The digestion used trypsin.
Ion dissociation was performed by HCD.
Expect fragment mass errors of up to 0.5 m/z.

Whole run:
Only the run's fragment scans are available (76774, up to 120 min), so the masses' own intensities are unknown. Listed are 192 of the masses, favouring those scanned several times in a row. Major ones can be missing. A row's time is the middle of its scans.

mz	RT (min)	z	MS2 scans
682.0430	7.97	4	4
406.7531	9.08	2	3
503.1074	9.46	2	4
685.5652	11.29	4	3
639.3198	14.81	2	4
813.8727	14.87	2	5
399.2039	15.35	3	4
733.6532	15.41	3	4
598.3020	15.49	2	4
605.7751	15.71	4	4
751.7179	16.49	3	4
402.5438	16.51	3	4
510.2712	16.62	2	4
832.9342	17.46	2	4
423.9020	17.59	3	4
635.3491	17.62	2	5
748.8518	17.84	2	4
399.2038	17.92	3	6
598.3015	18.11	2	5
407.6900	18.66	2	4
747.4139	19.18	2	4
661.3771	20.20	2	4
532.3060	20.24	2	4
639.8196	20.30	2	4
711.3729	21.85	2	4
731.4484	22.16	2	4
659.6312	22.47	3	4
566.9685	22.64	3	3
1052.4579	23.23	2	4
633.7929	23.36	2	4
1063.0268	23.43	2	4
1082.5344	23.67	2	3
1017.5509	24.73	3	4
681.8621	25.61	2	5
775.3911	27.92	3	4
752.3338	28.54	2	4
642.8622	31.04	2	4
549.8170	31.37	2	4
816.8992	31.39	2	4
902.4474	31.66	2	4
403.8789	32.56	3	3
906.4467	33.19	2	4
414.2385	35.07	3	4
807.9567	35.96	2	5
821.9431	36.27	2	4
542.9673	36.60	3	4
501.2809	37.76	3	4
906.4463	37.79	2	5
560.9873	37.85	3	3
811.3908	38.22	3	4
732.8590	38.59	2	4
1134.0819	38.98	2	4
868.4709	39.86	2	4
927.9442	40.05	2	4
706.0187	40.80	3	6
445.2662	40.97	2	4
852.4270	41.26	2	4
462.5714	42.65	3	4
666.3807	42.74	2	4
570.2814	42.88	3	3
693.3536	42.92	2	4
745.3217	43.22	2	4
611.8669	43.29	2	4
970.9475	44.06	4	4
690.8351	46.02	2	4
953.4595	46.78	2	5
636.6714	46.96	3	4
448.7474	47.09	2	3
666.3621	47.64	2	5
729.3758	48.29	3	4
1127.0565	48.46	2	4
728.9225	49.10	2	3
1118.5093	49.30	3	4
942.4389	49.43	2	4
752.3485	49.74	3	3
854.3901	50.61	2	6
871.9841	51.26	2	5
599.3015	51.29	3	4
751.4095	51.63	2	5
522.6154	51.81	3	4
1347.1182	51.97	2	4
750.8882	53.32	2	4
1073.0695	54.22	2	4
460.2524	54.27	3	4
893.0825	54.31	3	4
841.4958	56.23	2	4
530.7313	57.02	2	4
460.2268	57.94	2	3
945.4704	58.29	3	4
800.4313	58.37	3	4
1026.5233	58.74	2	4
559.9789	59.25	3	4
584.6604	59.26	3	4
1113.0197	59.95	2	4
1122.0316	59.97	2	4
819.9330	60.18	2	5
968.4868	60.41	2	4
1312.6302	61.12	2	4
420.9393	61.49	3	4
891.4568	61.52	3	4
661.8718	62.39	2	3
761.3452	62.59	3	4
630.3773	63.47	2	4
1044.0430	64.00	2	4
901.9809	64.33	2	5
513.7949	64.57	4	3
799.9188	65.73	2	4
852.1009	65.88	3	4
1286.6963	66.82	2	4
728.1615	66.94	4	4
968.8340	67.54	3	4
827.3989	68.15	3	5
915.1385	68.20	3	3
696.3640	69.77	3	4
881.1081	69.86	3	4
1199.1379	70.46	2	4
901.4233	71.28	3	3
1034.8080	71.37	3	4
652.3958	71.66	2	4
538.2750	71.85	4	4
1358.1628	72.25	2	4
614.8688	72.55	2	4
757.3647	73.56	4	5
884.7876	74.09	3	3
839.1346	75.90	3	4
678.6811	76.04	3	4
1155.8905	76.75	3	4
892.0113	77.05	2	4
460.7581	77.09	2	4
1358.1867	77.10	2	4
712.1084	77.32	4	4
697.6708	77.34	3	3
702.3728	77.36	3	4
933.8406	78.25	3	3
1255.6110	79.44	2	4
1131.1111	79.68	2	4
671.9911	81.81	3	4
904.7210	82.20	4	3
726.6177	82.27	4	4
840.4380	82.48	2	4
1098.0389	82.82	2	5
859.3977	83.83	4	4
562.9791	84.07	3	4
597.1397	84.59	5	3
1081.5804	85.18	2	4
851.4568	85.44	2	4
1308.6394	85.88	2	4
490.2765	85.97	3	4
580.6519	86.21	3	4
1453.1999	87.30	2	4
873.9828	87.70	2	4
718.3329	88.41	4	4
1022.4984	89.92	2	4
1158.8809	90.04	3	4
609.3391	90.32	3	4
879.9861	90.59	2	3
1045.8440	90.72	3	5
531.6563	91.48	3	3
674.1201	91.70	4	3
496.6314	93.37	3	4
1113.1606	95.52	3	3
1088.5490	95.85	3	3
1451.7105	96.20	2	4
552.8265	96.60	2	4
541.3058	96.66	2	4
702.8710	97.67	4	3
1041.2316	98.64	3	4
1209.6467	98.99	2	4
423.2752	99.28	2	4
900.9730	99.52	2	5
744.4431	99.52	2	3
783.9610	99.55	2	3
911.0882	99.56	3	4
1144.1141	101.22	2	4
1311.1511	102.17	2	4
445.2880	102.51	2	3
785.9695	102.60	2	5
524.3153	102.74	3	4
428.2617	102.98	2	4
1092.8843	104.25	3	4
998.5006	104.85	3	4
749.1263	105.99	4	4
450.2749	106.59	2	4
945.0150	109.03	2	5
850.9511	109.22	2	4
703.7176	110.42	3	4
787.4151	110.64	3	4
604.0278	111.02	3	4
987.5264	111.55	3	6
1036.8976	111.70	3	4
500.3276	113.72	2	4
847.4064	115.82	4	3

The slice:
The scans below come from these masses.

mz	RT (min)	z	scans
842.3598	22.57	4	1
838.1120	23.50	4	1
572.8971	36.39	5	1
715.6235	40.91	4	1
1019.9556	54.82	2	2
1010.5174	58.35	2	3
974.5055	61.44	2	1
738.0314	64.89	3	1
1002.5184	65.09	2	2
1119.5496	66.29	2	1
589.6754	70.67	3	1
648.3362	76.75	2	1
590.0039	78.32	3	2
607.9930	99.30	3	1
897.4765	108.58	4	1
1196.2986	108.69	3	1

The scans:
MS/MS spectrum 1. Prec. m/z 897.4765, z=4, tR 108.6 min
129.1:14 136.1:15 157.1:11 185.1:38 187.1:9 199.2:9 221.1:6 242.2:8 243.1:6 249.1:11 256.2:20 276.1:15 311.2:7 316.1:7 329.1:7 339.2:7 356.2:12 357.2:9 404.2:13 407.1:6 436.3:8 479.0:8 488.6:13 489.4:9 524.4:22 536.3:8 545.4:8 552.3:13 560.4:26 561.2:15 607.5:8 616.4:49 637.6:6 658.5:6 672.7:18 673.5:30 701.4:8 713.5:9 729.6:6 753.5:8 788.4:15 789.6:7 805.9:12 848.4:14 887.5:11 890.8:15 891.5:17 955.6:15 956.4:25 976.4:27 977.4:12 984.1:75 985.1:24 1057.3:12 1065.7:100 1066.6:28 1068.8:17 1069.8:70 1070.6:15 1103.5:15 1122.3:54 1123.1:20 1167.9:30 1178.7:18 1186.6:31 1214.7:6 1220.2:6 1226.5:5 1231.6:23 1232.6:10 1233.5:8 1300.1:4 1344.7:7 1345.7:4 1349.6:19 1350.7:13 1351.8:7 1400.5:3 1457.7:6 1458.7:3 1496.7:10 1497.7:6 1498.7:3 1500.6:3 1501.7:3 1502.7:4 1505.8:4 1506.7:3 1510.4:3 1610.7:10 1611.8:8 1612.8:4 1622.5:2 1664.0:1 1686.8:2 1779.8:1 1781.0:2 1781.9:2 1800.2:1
Best match: IAAPFKQAEFQILYGEGINFYGELVDLGVKEK
Probability correct: 0.99
Ion assignments:
1065.7,y_19²⁺
984.1,y_18²⁺
1122.3,y_20²⁺
616.4,b_11²⁺
185.1,b_2
1186.6,y_11
673.5,y_6
560.4,y_5
956.4,b_9
1231.6,b_11
256.2,b_3
1349.6,y_12
672.7,b_12²⁺
1178.7,y_21²⁺
276.1,y_2
955.6,y_17²⁺
136.1,immonium Y
788.4,y_7
890.8,y_16²⁺
1103.5,b_10
552.3,b_10²⁺
404.2,y_3
805.9,y_14²⁺
157.1,a_2
887.5,y_8
1610.7,y_14
1496.7,y_13
1232.6,b_11 M+1
1611.8,y_14 M+1
479.0,b_9²⁺
1344.7,b_12
789.6,y_7 M+1
729.6,b_13²⁺
1497.7,y_13 M+1
1214.7,b_11-NH3
637.6,y_17³⁺
1345.7,b_12 M+1
1781.0,y_16
1781.9,y_16 M+1

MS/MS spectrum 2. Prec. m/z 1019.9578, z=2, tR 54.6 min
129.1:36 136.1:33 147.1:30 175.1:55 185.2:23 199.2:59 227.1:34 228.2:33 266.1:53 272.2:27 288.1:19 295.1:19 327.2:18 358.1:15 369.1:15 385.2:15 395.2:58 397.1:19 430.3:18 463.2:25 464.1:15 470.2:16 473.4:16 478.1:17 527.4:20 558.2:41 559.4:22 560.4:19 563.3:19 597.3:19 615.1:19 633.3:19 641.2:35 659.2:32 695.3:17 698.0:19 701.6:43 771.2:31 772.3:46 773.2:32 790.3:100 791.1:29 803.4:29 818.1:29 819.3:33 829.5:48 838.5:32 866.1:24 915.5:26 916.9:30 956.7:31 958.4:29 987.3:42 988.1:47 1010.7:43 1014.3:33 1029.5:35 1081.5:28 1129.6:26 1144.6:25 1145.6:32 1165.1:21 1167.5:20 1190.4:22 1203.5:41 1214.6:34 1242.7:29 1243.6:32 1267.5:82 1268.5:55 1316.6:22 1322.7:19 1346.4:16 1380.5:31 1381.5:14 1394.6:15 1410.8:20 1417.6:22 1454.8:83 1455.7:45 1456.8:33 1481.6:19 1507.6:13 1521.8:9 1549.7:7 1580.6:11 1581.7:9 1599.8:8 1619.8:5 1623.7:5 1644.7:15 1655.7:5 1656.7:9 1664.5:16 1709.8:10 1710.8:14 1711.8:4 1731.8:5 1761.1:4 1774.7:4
Best match: AGHEYTLWM(+15.99)DGEEVMVR
Probability correct: 0.98
Ion assignments:
1267.5,y_10
395.2,b_4
1268.5,y_10 M+1
175.1,y_1
266.1,b_3
772.3,b_7
1010.7,p-H2O²⁺
558.2,b_5
129.1,b_2
641.2,b_6-H2O
136.1,immonium Y
819.3,y_7
659.2,b_6
1380.5,y_11
818.1,b_14²⁺
958.4,b_8
1081.5,y_9
1481.6,y_12
633.3,y_5
1644.7,y_13
1381.5,y_11 M+1
1507.6,a_13

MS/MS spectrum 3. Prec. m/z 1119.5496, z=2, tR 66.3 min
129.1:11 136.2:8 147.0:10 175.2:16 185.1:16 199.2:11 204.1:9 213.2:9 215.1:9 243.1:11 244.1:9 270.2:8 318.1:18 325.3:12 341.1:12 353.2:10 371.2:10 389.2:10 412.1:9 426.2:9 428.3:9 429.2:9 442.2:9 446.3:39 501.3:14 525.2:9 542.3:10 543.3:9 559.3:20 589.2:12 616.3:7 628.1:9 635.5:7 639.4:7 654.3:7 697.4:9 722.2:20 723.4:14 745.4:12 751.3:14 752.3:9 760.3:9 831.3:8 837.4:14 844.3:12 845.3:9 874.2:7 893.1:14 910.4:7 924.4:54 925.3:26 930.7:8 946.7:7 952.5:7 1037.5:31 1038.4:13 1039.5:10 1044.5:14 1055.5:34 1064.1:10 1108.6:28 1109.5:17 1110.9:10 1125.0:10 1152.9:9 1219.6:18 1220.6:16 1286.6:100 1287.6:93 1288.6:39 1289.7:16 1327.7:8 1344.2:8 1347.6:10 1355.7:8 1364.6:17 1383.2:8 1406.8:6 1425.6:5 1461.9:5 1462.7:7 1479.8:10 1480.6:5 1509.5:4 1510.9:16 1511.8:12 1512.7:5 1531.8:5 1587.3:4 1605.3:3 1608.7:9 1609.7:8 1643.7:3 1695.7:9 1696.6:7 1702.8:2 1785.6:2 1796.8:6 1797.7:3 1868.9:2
Best match: VIGTATSEN(+0.98)GAQAISDYLGANGK
Probability correct: 0.98
Ion assignments:
1286.6,a_14
924.4,y_9
446.3,y_5
1037.5,y_10
1108.6,y_11
925.3,y_9 M+1
559.3,y_6
722.2,y_7
318.1,y_3
1109.5,y_11 M+1
1364.6,y_14
185.1,a_2
837.4,y_8
1038.4,y_10 M+1
129.1,y_1-H2O
389.2,y_4
147.0,y_1
371.2,b_4
1347.6,y_14-NH3
542.3,y_6-NH3
353.2,b_4-H2O
1479.8,y_15
525.2,b_6-H2O
442.2,b_5
1608.7,y_16
213.2,b_2
429.2,y_5-NH3
204.1,y_2
428.3,y_5-H2O
1695.7,y_17
543.3,b_6
270.2,b_3
1609.7,y_16 M+1
136.2,immonium Y
654.3,y_13²⁺
1462.7,y_15-NH3
1696.6,y_17 M+1
1796.8,y_18
1480.6,y_15 M+1
1797.7,y_18 M+1

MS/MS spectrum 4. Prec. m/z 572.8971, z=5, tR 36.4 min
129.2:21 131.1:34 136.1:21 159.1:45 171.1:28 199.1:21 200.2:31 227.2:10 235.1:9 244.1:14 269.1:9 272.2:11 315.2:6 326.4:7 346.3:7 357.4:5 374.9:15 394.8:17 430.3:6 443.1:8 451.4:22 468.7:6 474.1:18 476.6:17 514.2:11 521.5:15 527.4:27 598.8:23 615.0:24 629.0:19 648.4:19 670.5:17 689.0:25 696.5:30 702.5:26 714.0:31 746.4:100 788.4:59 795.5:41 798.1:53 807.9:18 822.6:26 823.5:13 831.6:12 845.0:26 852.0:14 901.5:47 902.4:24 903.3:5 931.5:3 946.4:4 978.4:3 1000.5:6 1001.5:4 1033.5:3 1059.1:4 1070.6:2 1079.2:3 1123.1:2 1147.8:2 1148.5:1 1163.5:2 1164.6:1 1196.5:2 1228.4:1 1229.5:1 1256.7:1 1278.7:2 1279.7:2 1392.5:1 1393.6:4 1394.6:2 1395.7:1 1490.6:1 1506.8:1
Best match: SALPTPHEIR(+0.98)NHLDDYVIGQEQAKK
Probability correct: 0.65
Could also be: SALPTPHEIRN(+0.98)HLDDYVIGQEQAKK (prob. 0.30)
The site of the modification is ambiguous.
Ion assignments, assuming the first:
788.4,y_7
798.1,y_20³⁺
901.5,y_8
159.1,b_2
131.1,a_2
822.6,y_14²⁺
902.4,y_8 M+1
451.4,y_8²⁺
129.2,y_1-H2O
136.1,immonium Y
474.1,b_9²⁺ or y_4
394.8,y_7²⁺
244.1,a_3
831.6,y_21³⁺
272.2,b_3
346.3,y_3
1000.5,y_9
946.4,b_9
1001.5,y_9 M+1
1393.6,y_12
1079.2,y_18²⁺
1147.8,y_19²⁺
1394.6,y_12 M+1
1506.8,y_13

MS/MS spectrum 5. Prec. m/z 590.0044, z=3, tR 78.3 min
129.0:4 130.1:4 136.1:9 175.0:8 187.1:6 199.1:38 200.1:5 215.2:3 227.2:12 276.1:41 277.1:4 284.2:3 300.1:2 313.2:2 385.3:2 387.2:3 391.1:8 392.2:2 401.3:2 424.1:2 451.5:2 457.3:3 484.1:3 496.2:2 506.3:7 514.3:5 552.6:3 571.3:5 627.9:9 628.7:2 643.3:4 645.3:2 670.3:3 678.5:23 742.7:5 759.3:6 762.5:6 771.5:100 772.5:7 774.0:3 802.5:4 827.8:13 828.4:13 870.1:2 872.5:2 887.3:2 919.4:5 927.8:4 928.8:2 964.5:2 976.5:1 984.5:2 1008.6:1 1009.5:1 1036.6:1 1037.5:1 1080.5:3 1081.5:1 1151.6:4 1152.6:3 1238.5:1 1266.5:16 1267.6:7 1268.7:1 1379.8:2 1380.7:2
Best match: LLGETLLRLPGVN(+0.98)DTR
Probability correct: 0.95
Ion assignments:
771.5,y_14²⁺
276.1,y_2
199.1,a_2
678.5,y_12²⁺
828.4,y_15²⁺
227.2,b_2
627.9,y_11²⁺
391.1,y_3
175.0,y_1
759.3,y_7
762.5,y_14-H2O²⁺
514.3,b_5
571.3,y_10²⁺
284.2,b_3
645.3,y_6-NH3
392.2,y_3 M+1
872.5,y_8
1009.5,b_9

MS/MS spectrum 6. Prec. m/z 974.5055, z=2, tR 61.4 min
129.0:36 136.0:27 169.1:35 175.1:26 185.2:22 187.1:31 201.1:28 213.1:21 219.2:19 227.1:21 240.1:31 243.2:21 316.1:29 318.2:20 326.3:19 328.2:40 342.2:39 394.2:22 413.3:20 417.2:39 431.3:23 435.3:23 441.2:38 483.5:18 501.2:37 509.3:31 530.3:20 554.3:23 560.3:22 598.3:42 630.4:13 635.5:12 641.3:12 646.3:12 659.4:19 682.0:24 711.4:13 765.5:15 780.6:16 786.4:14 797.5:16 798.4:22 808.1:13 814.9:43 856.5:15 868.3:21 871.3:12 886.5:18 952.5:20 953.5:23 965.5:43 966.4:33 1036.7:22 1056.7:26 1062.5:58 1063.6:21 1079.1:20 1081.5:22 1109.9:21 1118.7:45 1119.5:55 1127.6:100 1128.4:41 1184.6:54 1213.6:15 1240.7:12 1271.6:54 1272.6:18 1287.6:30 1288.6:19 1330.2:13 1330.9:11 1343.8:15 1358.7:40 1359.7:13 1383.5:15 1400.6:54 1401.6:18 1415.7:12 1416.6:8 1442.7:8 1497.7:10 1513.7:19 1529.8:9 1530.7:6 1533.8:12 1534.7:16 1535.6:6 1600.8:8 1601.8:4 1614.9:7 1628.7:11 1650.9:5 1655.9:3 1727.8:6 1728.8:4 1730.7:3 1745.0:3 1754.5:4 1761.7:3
Best match: no peptide assigned

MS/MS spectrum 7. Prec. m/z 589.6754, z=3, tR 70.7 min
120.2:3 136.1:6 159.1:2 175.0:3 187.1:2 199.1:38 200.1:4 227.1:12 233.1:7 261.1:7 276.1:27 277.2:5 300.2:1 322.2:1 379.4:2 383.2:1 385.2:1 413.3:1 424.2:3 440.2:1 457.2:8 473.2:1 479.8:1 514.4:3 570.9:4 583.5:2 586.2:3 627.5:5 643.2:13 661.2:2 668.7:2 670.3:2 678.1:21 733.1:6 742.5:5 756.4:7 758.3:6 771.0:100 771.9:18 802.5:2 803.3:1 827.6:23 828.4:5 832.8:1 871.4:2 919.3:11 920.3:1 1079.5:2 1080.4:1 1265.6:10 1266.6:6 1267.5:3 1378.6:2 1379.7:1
Against scan 5, the neutral mass is about 0.99 Da lighter. The peaks in common include that scan's b_2, y_1, y_2, y_10²⁺, y_12²⁺ and y_14²⁺.
Best match: LLGETLLRLPGVNDTR
Probability correct: 0.99
Ion assignments:
771.0,y_14²⁺
199.1,a_2
276.1,y_2
827.6,y_15²⁺
678.1,y_12²⁺
643.2,y_6-H2O
227.1,b_2
758.3,y_7
742.5,y_13²⁺
570.9,y_10²⁺
586.2,y_5-H2O
175.0,y_1
871.4,y_8

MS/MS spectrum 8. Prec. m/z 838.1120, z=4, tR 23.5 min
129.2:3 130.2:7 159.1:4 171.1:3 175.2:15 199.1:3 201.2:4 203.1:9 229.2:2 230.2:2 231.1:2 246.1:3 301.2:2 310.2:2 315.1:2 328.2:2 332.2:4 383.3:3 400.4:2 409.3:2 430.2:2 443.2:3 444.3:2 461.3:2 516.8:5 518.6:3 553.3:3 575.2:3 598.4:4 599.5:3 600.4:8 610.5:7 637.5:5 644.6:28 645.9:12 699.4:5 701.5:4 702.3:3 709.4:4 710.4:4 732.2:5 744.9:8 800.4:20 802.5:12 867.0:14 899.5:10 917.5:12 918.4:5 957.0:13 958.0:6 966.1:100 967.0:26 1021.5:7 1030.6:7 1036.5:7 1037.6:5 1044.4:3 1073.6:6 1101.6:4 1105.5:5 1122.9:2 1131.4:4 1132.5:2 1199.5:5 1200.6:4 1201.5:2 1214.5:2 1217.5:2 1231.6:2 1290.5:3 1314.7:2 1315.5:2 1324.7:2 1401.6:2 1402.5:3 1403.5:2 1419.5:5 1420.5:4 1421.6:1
Best match: MAEENKWTDNAEPTEDSSDYHVTTSQHAR
Probability correct: 0.99
Ion assignments:
966.1,y_17²⁺
644.6,y_17³⁺
800.4,y_7
175.2,y_1
867.0,y_15²⁺
957.0,y_17-H2O²⁺
917.5,y_16²⁺
802.5,y_14²⁺
645.9,b_11²⁺
899.5,y_8
203.1,b_2
600.4,y_10²⁺
744.9,y_13²⁺
1036.5,y_9
1030.6,y_18²⁺
699.4,y_6
1199.5,y_10
1419.5,b_12
1037.6,y_9 M+1
1105.5,b_9
332.2,b_3
598.4,y_5
159.1,immonium W
1200.6,y_10 M+1
1420.5,b_12 M+1
553.3,b_9²⁺
246.1,y_2
575.2,b_5
383.3,y_3
1402.5,b_12-NH3
443.2,b_4-H2O
1290.5,b_11
1314.7,y_11
461.3,b_4
1122.9,y_20²⁺
1315.5,y_11 M+1
1403.5,b_12-NH3 M+1

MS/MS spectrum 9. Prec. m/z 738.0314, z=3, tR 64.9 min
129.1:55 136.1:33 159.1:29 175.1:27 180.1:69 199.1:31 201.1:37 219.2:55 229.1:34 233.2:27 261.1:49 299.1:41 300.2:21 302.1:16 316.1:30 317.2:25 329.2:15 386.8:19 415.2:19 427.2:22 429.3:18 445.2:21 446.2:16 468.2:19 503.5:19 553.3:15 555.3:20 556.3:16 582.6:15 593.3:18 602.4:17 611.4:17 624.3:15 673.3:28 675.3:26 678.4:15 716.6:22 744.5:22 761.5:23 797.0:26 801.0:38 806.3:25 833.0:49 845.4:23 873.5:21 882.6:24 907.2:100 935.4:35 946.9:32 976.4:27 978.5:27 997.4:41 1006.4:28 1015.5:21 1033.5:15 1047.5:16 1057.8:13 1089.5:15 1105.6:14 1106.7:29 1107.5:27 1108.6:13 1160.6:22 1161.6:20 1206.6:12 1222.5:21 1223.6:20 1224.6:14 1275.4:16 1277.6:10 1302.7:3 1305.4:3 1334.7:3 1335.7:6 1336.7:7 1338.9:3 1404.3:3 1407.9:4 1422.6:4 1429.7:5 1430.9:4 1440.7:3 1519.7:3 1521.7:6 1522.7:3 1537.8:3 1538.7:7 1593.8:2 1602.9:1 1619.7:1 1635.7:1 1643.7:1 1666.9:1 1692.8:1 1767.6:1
Best match: IM(+15.99)LDGEPYAVEASEFVKP(+15.99)GK
Probability correct: 0.60
Ion assignments:
129.1,y_1-H2O
261.1,b_2
299.1,y_3-H2O
935.4,b_8
136.1,immonium Y
159.1,y_3²⁺
1006.4,b_9
673.3,y_6-H2O
978.5,y_9
233.2,a_2
976.4,y_18²⁺
675.3,b_6
317.2,y_3
761.5,b_14²⁺
445.2,y_4
468.2,b_8²⁺
386.8,b_7²⁺
1033.5,b_19²⁺
1089.5,y_10-H2O
553.3,b_10²⁺
1105.6,b_10
1206.6,y_11
1277.6,y_12
1521.7,b_14
1422.6,y_13-H2O
1537.8,y_14
1522.7,b_14 M+1
1305.4,b_12
1440.7,y_13
1519.7,y_14-H2O
1666.9,y_15

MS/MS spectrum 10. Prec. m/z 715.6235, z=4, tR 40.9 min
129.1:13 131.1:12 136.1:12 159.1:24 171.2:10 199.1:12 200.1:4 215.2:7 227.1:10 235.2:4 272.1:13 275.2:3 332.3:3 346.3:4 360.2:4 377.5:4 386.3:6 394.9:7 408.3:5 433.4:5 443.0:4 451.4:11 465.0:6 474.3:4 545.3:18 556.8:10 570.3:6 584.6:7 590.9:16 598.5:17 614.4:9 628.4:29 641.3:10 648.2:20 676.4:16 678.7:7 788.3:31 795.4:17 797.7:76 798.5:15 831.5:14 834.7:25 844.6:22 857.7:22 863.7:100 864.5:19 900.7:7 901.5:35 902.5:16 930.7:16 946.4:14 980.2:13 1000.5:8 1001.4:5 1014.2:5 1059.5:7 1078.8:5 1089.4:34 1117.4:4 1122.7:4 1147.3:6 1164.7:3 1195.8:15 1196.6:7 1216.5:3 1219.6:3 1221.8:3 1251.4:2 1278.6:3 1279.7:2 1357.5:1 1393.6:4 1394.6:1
Best match: SALPTPHEIRNHLDDYVIGQEQAKK
Probability correct: 0.99
Ion assignments:
863.7,y_22³⁺
797.7,y_20³⁺
901.5,y_8
788.3,y_7
159.1,b_2
930.7,b_16²⁺
902.5,y_8 M+1
676.4,y_17³⁺ or a_7
1195.8,y_20²⁺
831.5,y_21³⁺
946.4,b_9
980.2,b_17²⁺
129.1,y_1-H2O
272.1,b_3
136.1,immonium Y
131.1,a_2
451.4,y_8²⁺
1000.5,y_9
394.9,y_7²⁺
1147.3,y_19²⁺
1001.4,y_9 M+1
1078.8,y_18²⁺
1014.2,y_17²⁺
346.3,y_3
1393.6,y_12
474.3,y_4
275.2,y_2
1278.6,y_11
1216.5,b_11
1279.7,y_11 M+1
1394.6,y_12 M+1

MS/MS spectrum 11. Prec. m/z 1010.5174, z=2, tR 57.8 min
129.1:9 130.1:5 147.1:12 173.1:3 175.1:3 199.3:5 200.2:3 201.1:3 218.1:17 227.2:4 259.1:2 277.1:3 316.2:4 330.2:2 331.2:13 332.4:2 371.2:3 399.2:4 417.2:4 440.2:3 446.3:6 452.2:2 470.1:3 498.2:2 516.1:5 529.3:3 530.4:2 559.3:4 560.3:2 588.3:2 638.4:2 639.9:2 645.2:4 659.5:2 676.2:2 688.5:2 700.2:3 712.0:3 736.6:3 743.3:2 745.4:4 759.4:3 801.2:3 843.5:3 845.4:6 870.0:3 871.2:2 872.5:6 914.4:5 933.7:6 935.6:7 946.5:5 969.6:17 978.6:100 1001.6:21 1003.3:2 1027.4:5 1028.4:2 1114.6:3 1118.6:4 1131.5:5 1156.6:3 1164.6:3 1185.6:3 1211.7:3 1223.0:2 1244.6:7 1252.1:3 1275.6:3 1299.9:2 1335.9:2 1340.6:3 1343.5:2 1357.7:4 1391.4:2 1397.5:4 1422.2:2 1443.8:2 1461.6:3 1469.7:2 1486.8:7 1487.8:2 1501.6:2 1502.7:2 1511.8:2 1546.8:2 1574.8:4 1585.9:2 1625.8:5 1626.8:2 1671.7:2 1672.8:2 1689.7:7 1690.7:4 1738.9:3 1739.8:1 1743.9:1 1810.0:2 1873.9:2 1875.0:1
Best match: EM(+15.99)GTVELLTREGEIDIAK
Probability correct: 0.98
Ion assignments:
1001.6,p-H2O²⁺
218.1,y_2
331.2,y_3
147.1,y_1
129.1,y_1-H2O
1244.6,y_11
1486.8,y_13
1689.7,b_15
446.3,y_4
516.1,b_5-H2O
1131.5,y_10
559.3,y_5
1357.7,y_12
745.4,y_7
1574.8,b_14
1118.6,a_10
417.2,b_4-H2O
645.2,b_6-H2O
316.2,b_3-H2O
1690.7,b_15 M+1
201.1,y_2-NH3
1461.6,b_13
277.1,b_2
1275.6,b_11
1340.6,y_12-NH3
1114.6,y_10-NH3
1671.7,b_15-H2O
259.1,b_2-H2O
1585.9,y_14
1487.8,y_13 M+1
560.3,y_5 M+1

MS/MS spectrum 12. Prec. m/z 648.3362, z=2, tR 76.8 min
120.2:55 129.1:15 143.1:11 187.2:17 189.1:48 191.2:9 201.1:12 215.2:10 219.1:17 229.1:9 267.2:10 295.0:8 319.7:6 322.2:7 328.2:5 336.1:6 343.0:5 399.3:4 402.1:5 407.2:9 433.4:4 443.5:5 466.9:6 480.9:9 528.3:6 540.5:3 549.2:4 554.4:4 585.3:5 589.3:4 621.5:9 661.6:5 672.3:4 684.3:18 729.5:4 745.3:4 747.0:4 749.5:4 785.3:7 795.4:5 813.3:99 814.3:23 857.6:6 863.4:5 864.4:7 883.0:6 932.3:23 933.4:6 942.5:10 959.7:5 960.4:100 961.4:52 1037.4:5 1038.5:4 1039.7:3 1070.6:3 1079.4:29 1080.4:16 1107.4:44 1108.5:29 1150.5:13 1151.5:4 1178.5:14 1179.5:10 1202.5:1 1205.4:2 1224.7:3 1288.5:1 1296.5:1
Best match: ERIEGVEFFAV
Probability correct: 0.99
Ion assignments:
960.4,b_8
813.3,b_7
120.2,immonium F
961.4,b_8 M+1
189.1,y_2
1107.4,b_9
1108.5,b_9 M+1
814.3,b_7 M+1
684.3,b_6
1178.5,b_10
1150.5,a_10
1179.5,b_10 M+1
942.5,b_8-H2O
407.2,b_7²⁺
480.9,b_8²⁺
785.3,a_7
528.3,b_4
336.1,y_3
795.4,b_7-H2O
585.3,b_5
399.3,b_3

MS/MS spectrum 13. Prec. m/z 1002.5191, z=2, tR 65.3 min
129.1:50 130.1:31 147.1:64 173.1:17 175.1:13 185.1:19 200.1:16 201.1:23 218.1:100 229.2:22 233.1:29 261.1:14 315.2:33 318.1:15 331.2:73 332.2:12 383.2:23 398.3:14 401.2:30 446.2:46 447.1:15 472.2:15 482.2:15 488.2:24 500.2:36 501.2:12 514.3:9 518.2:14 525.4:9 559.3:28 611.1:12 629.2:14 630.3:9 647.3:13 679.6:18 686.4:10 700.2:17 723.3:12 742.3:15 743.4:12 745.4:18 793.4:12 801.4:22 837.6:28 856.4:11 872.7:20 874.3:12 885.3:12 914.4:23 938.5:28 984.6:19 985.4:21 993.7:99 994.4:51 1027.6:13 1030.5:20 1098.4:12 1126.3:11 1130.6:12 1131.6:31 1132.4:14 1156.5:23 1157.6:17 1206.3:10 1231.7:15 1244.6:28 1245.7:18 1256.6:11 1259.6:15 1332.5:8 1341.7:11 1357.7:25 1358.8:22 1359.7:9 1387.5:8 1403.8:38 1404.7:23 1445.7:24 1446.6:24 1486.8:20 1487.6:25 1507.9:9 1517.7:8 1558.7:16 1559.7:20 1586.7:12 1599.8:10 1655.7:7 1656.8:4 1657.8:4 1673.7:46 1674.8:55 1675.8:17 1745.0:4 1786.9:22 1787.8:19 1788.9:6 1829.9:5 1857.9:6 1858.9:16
Relative to scan 11, the neutral mass is about 16.00 Da lighter. Recurring here: that scan's y_3, y_4, y_5, y_7, y_10, y_11, y_12 and y_13. Shifted by that mass: scan 11's b_2 to 261.1, b_11 to 1259.6, b_13 to 1445.7, b_14 to 1558.7, b_15 to 1673.7.
Best match: EMGTVELLTREGEIDIAK
Probability correct: 0.99
Ion assignments:
218.1,y_2
993.7,p-H2O²⁺
331.2,y_3
147.1,y_1
1674.8,b_15 M+1
994.4,p-NH3²⁺
129.1,y_1-H2O
1673.7,b_15
446.2,y_4
500.2,b_5-H2O
1131.6,y_10
401.2,b_4-H2O
233.1,a_2
559.3,y_5
1244.6,y_11
1357.7,y_12
1446.6,b_13 M+1
1445.7,b_13
1358.8,y_12 M+1
1786.9,b_16
1486.8,y_13
872.7,y_16²⁺
1030.5,y_9
1787.8,b_16 M+1
745.4,y_7
679.6,y_12²⁺
1245.7,y_11 M+1
200.1,y_2-H2O
1558.7,b_14
742.3,b_7-H2O
447.1,y_4 M+1
1259.6,b_11
318.1,b_3
1132.4,y_10 M+1
261.1,b_2
629.2,b_6-H2O
518.2,b_5
647.3,b_6
501.2,b_5-H2O M+1
793.4,y_14²⁺
874.3,y_8
1130.6,b_10
856.4,y_8-H2O or b_8-NH3
1655.7,b_15-H2O
1829.9,a_17

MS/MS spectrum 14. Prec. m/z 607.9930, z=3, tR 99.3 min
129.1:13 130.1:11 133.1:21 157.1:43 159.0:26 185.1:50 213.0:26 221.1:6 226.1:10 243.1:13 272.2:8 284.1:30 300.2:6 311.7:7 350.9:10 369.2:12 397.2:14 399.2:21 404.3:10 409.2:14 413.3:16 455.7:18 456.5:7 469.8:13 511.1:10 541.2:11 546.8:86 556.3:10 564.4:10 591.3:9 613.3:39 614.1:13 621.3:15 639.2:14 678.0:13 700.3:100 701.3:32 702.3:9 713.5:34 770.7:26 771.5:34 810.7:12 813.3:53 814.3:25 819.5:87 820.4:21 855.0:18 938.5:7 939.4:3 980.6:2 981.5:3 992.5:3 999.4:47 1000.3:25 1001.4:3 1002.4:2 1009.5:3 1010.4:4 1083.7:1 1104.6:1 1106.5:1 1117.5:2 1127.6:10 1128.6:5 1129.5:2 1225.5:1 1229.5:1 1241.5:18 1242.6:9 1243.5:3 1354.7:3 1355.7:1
Best match: IAPDAINKWLSGFFSR
Probability correct: 0.99
Ion assignments:
700.3,y_6
819.5,y_14²⁺
546.8,y_14³⁺
813.3,y_7
185.1,b_2
999.4,y_8
157.1,a_2 or y_1-H2O
613.3,y_5
713.5,y_12²⁺
701.3,y_6 M+1
159.0,immonium W
770.7,y_13²⁺
814.3,y_7 M+1
1000.3,y_8 M+1
1241.5,y_10
855.0,y_15²⁺
621.3,y_10²⁺
397.2,b_4
409.2,y_3
678.0,y_11²⁺
614.1,y_5 M+1
1127.6,y_9
350.9,y_6²⁺
556.3,y_4
564.4,y_9²⁺
1242.6,y_10 M+1
1128.6,y_9 M+1
1009.5,b_9
1354.7,y_11
992.5,b_9-NH3
1355.7,y_11 M+1

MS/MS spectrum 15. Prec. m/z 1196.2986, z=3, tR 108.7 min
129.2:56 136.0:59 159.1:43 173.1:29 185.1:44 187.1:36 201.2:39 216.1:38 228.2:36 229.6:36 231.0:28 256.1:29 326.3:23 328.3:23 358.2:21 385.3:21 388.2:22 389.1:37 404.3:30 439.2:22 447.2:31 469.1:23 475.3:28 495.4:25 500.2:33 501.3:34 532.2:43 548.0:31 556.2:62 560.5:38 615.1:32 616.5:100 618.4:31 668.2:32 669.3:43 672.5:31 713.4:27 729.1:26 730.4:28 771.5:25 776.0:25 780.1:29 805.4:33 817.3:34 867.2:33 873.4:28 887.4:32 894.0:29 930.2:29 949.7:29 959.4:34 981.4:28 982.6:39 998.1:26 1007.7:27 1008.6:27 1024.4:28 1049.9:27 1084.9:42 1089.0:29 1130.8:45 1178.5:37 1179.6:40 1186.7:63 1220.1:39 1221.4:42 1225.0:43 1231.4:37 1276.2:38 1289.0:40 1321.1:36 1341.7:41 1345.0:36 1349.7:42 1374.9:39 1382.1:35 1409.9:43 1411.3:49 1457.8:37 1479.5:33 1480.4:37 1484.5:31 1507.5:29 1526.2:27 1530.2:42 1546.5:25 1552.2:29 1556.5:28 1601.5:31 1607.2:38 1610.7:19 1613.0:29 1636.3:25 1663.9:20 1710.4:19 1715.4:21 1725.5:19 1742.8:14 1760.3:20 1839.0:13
Same neutral mass as scan 1, in a different charge state and at about the same time. Shared peaks include that scan's b_11²⁺, y_3, y_5, y_8, y_11, y_12, y_14 and y_21²⁺.
Best match: IAAPFKQAEFQILYGEGINFYGELVDLGVKEK
Probability correct: 0.90
Ion assignments:
616.5,b_11²⁺
1186.7,y_11
136.0,immonium Y
129.2,y_1-H2O
185.1,b_2
1349.7,y_12
560.5,y_5
1457.8,b_13 or b_26²⁺
1480.4,y_26²⁺
1178.5,y_21²⁺
228.2,a_3
500.2,b_5
887.4,y_8
404.3,y_3
256.1,b_3
771.5,y_7-NH3
1610.7,y_14

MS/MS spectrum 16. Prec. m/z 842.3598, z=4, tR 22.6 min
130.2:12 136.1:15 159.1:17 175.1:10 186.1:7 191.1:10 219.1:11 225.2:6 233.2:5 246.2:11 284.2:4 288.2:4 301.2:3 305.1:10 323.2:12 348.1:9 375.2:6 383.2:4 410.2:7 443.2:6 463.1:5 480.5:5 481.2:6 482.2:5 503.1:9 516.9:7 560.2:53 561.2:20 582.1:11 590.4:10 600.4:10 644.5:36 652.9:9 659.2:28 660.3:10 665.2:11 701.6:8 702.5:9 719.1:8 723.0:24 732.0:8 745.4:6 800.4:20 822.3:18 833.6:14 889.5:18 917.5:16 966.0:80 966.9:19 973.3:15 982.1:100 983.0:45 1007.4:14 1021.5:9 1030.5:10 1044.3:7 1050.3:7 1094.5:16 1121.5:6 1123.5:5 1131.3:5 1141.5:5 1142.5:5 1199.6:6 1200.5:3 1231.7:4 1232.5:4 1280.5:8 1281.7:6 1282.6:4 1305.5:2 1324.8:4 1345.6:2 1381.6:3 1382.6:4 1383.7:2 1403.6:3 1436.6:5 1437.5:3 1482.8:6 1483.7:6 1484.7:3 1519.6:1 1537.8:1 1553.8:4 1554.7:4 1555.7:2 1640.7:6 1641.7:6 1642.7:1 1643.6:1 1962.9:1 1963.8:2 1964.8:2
Compared with scan 8, this peptide measures about 16.99 Da heavier. Shared peaks include that scan's y_3, y_7, y_10, y_10²⁺, y_16²⁺, y_17²⁺, y_17³⁺ and y_18²⁺. Shifted by that mass: scan 8's b_12 to 1436.6.
Best match: M(+15.99)AEENKWTDN(+0.98)AEPTEDSSDYHVTTSQHAR
Probability correct: 0.85
Ion assignments:
966.0,y_17²⁺
644.5,y_17³⁺
800.4,y_7
159.1,immonium W
917.5,y_16²⁺
136.1,immonium Y
1007.4,y_26³⁺
246.2,y_2
219.1,b_2
175.1,y_1
600.4,y_10²⁺
191.1,a_2
1030.5,y_18²⁺
1021.5,y_18-H2O²⁺
348.1,b_3
719.1,b_12²⁺ or b_6
701.6,y_12²⁺
1050.3,y_27³⁺
1199.6,y_10
1121.5,b_9
1436.6,b_12
1123.5,y_20²⁺
1231.7,y_22²⁺
1324.8,y_23²⁺
383.2,y_3
1200.5,y_10 M+1
1437.5,b_12 M+1

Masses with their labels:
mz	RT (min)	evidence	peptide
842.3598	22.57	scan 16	M(+15.99)AEENKWTDN(+0.98)AEPTEDSSDYHVTTSQHAR
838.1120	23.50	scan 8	MAEENKWTDNAEPTEDSSDYHVTTSQHAR
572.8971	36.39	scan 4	SALPTPHEIR(+0.98)NHLDDYVIGQEQAKK (site uncertain)
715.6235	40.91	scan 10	SALPTPHEIRNHLDDYVIGQEQAKK
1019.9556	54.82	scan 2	AGHEYTLWM(+15.99)DGEEVMVR
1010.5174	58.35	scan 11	EM(+15.99)GTVELLTREGEIDIAK
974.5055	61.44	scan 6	not assigned
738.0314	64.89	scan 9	IM(+15.99)LDGEPYAVEASEFVKP(+15.99)GK (uncertain)
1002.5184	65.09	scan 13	EMGTVELLTREGEIDIAK
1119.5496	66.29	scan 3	VIGTATSEN(+0.98)GAQAISDYLGANGK
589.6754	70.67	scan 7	LLGETLLRLPGVNDTR
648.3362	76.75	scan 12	ERIEGVEFFAV
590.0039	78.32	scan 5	LLGETLLRLPGVN(+0.98)DTR
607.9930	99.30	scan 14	IAPDAINKWLSGFFSR
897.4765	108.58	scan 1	IAAPFKQAEFQILYGEGINFYGELVDLGVKEK
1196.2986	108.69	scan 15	IAAPFKQAEFQILYGEGINFYGELVDLGVKEK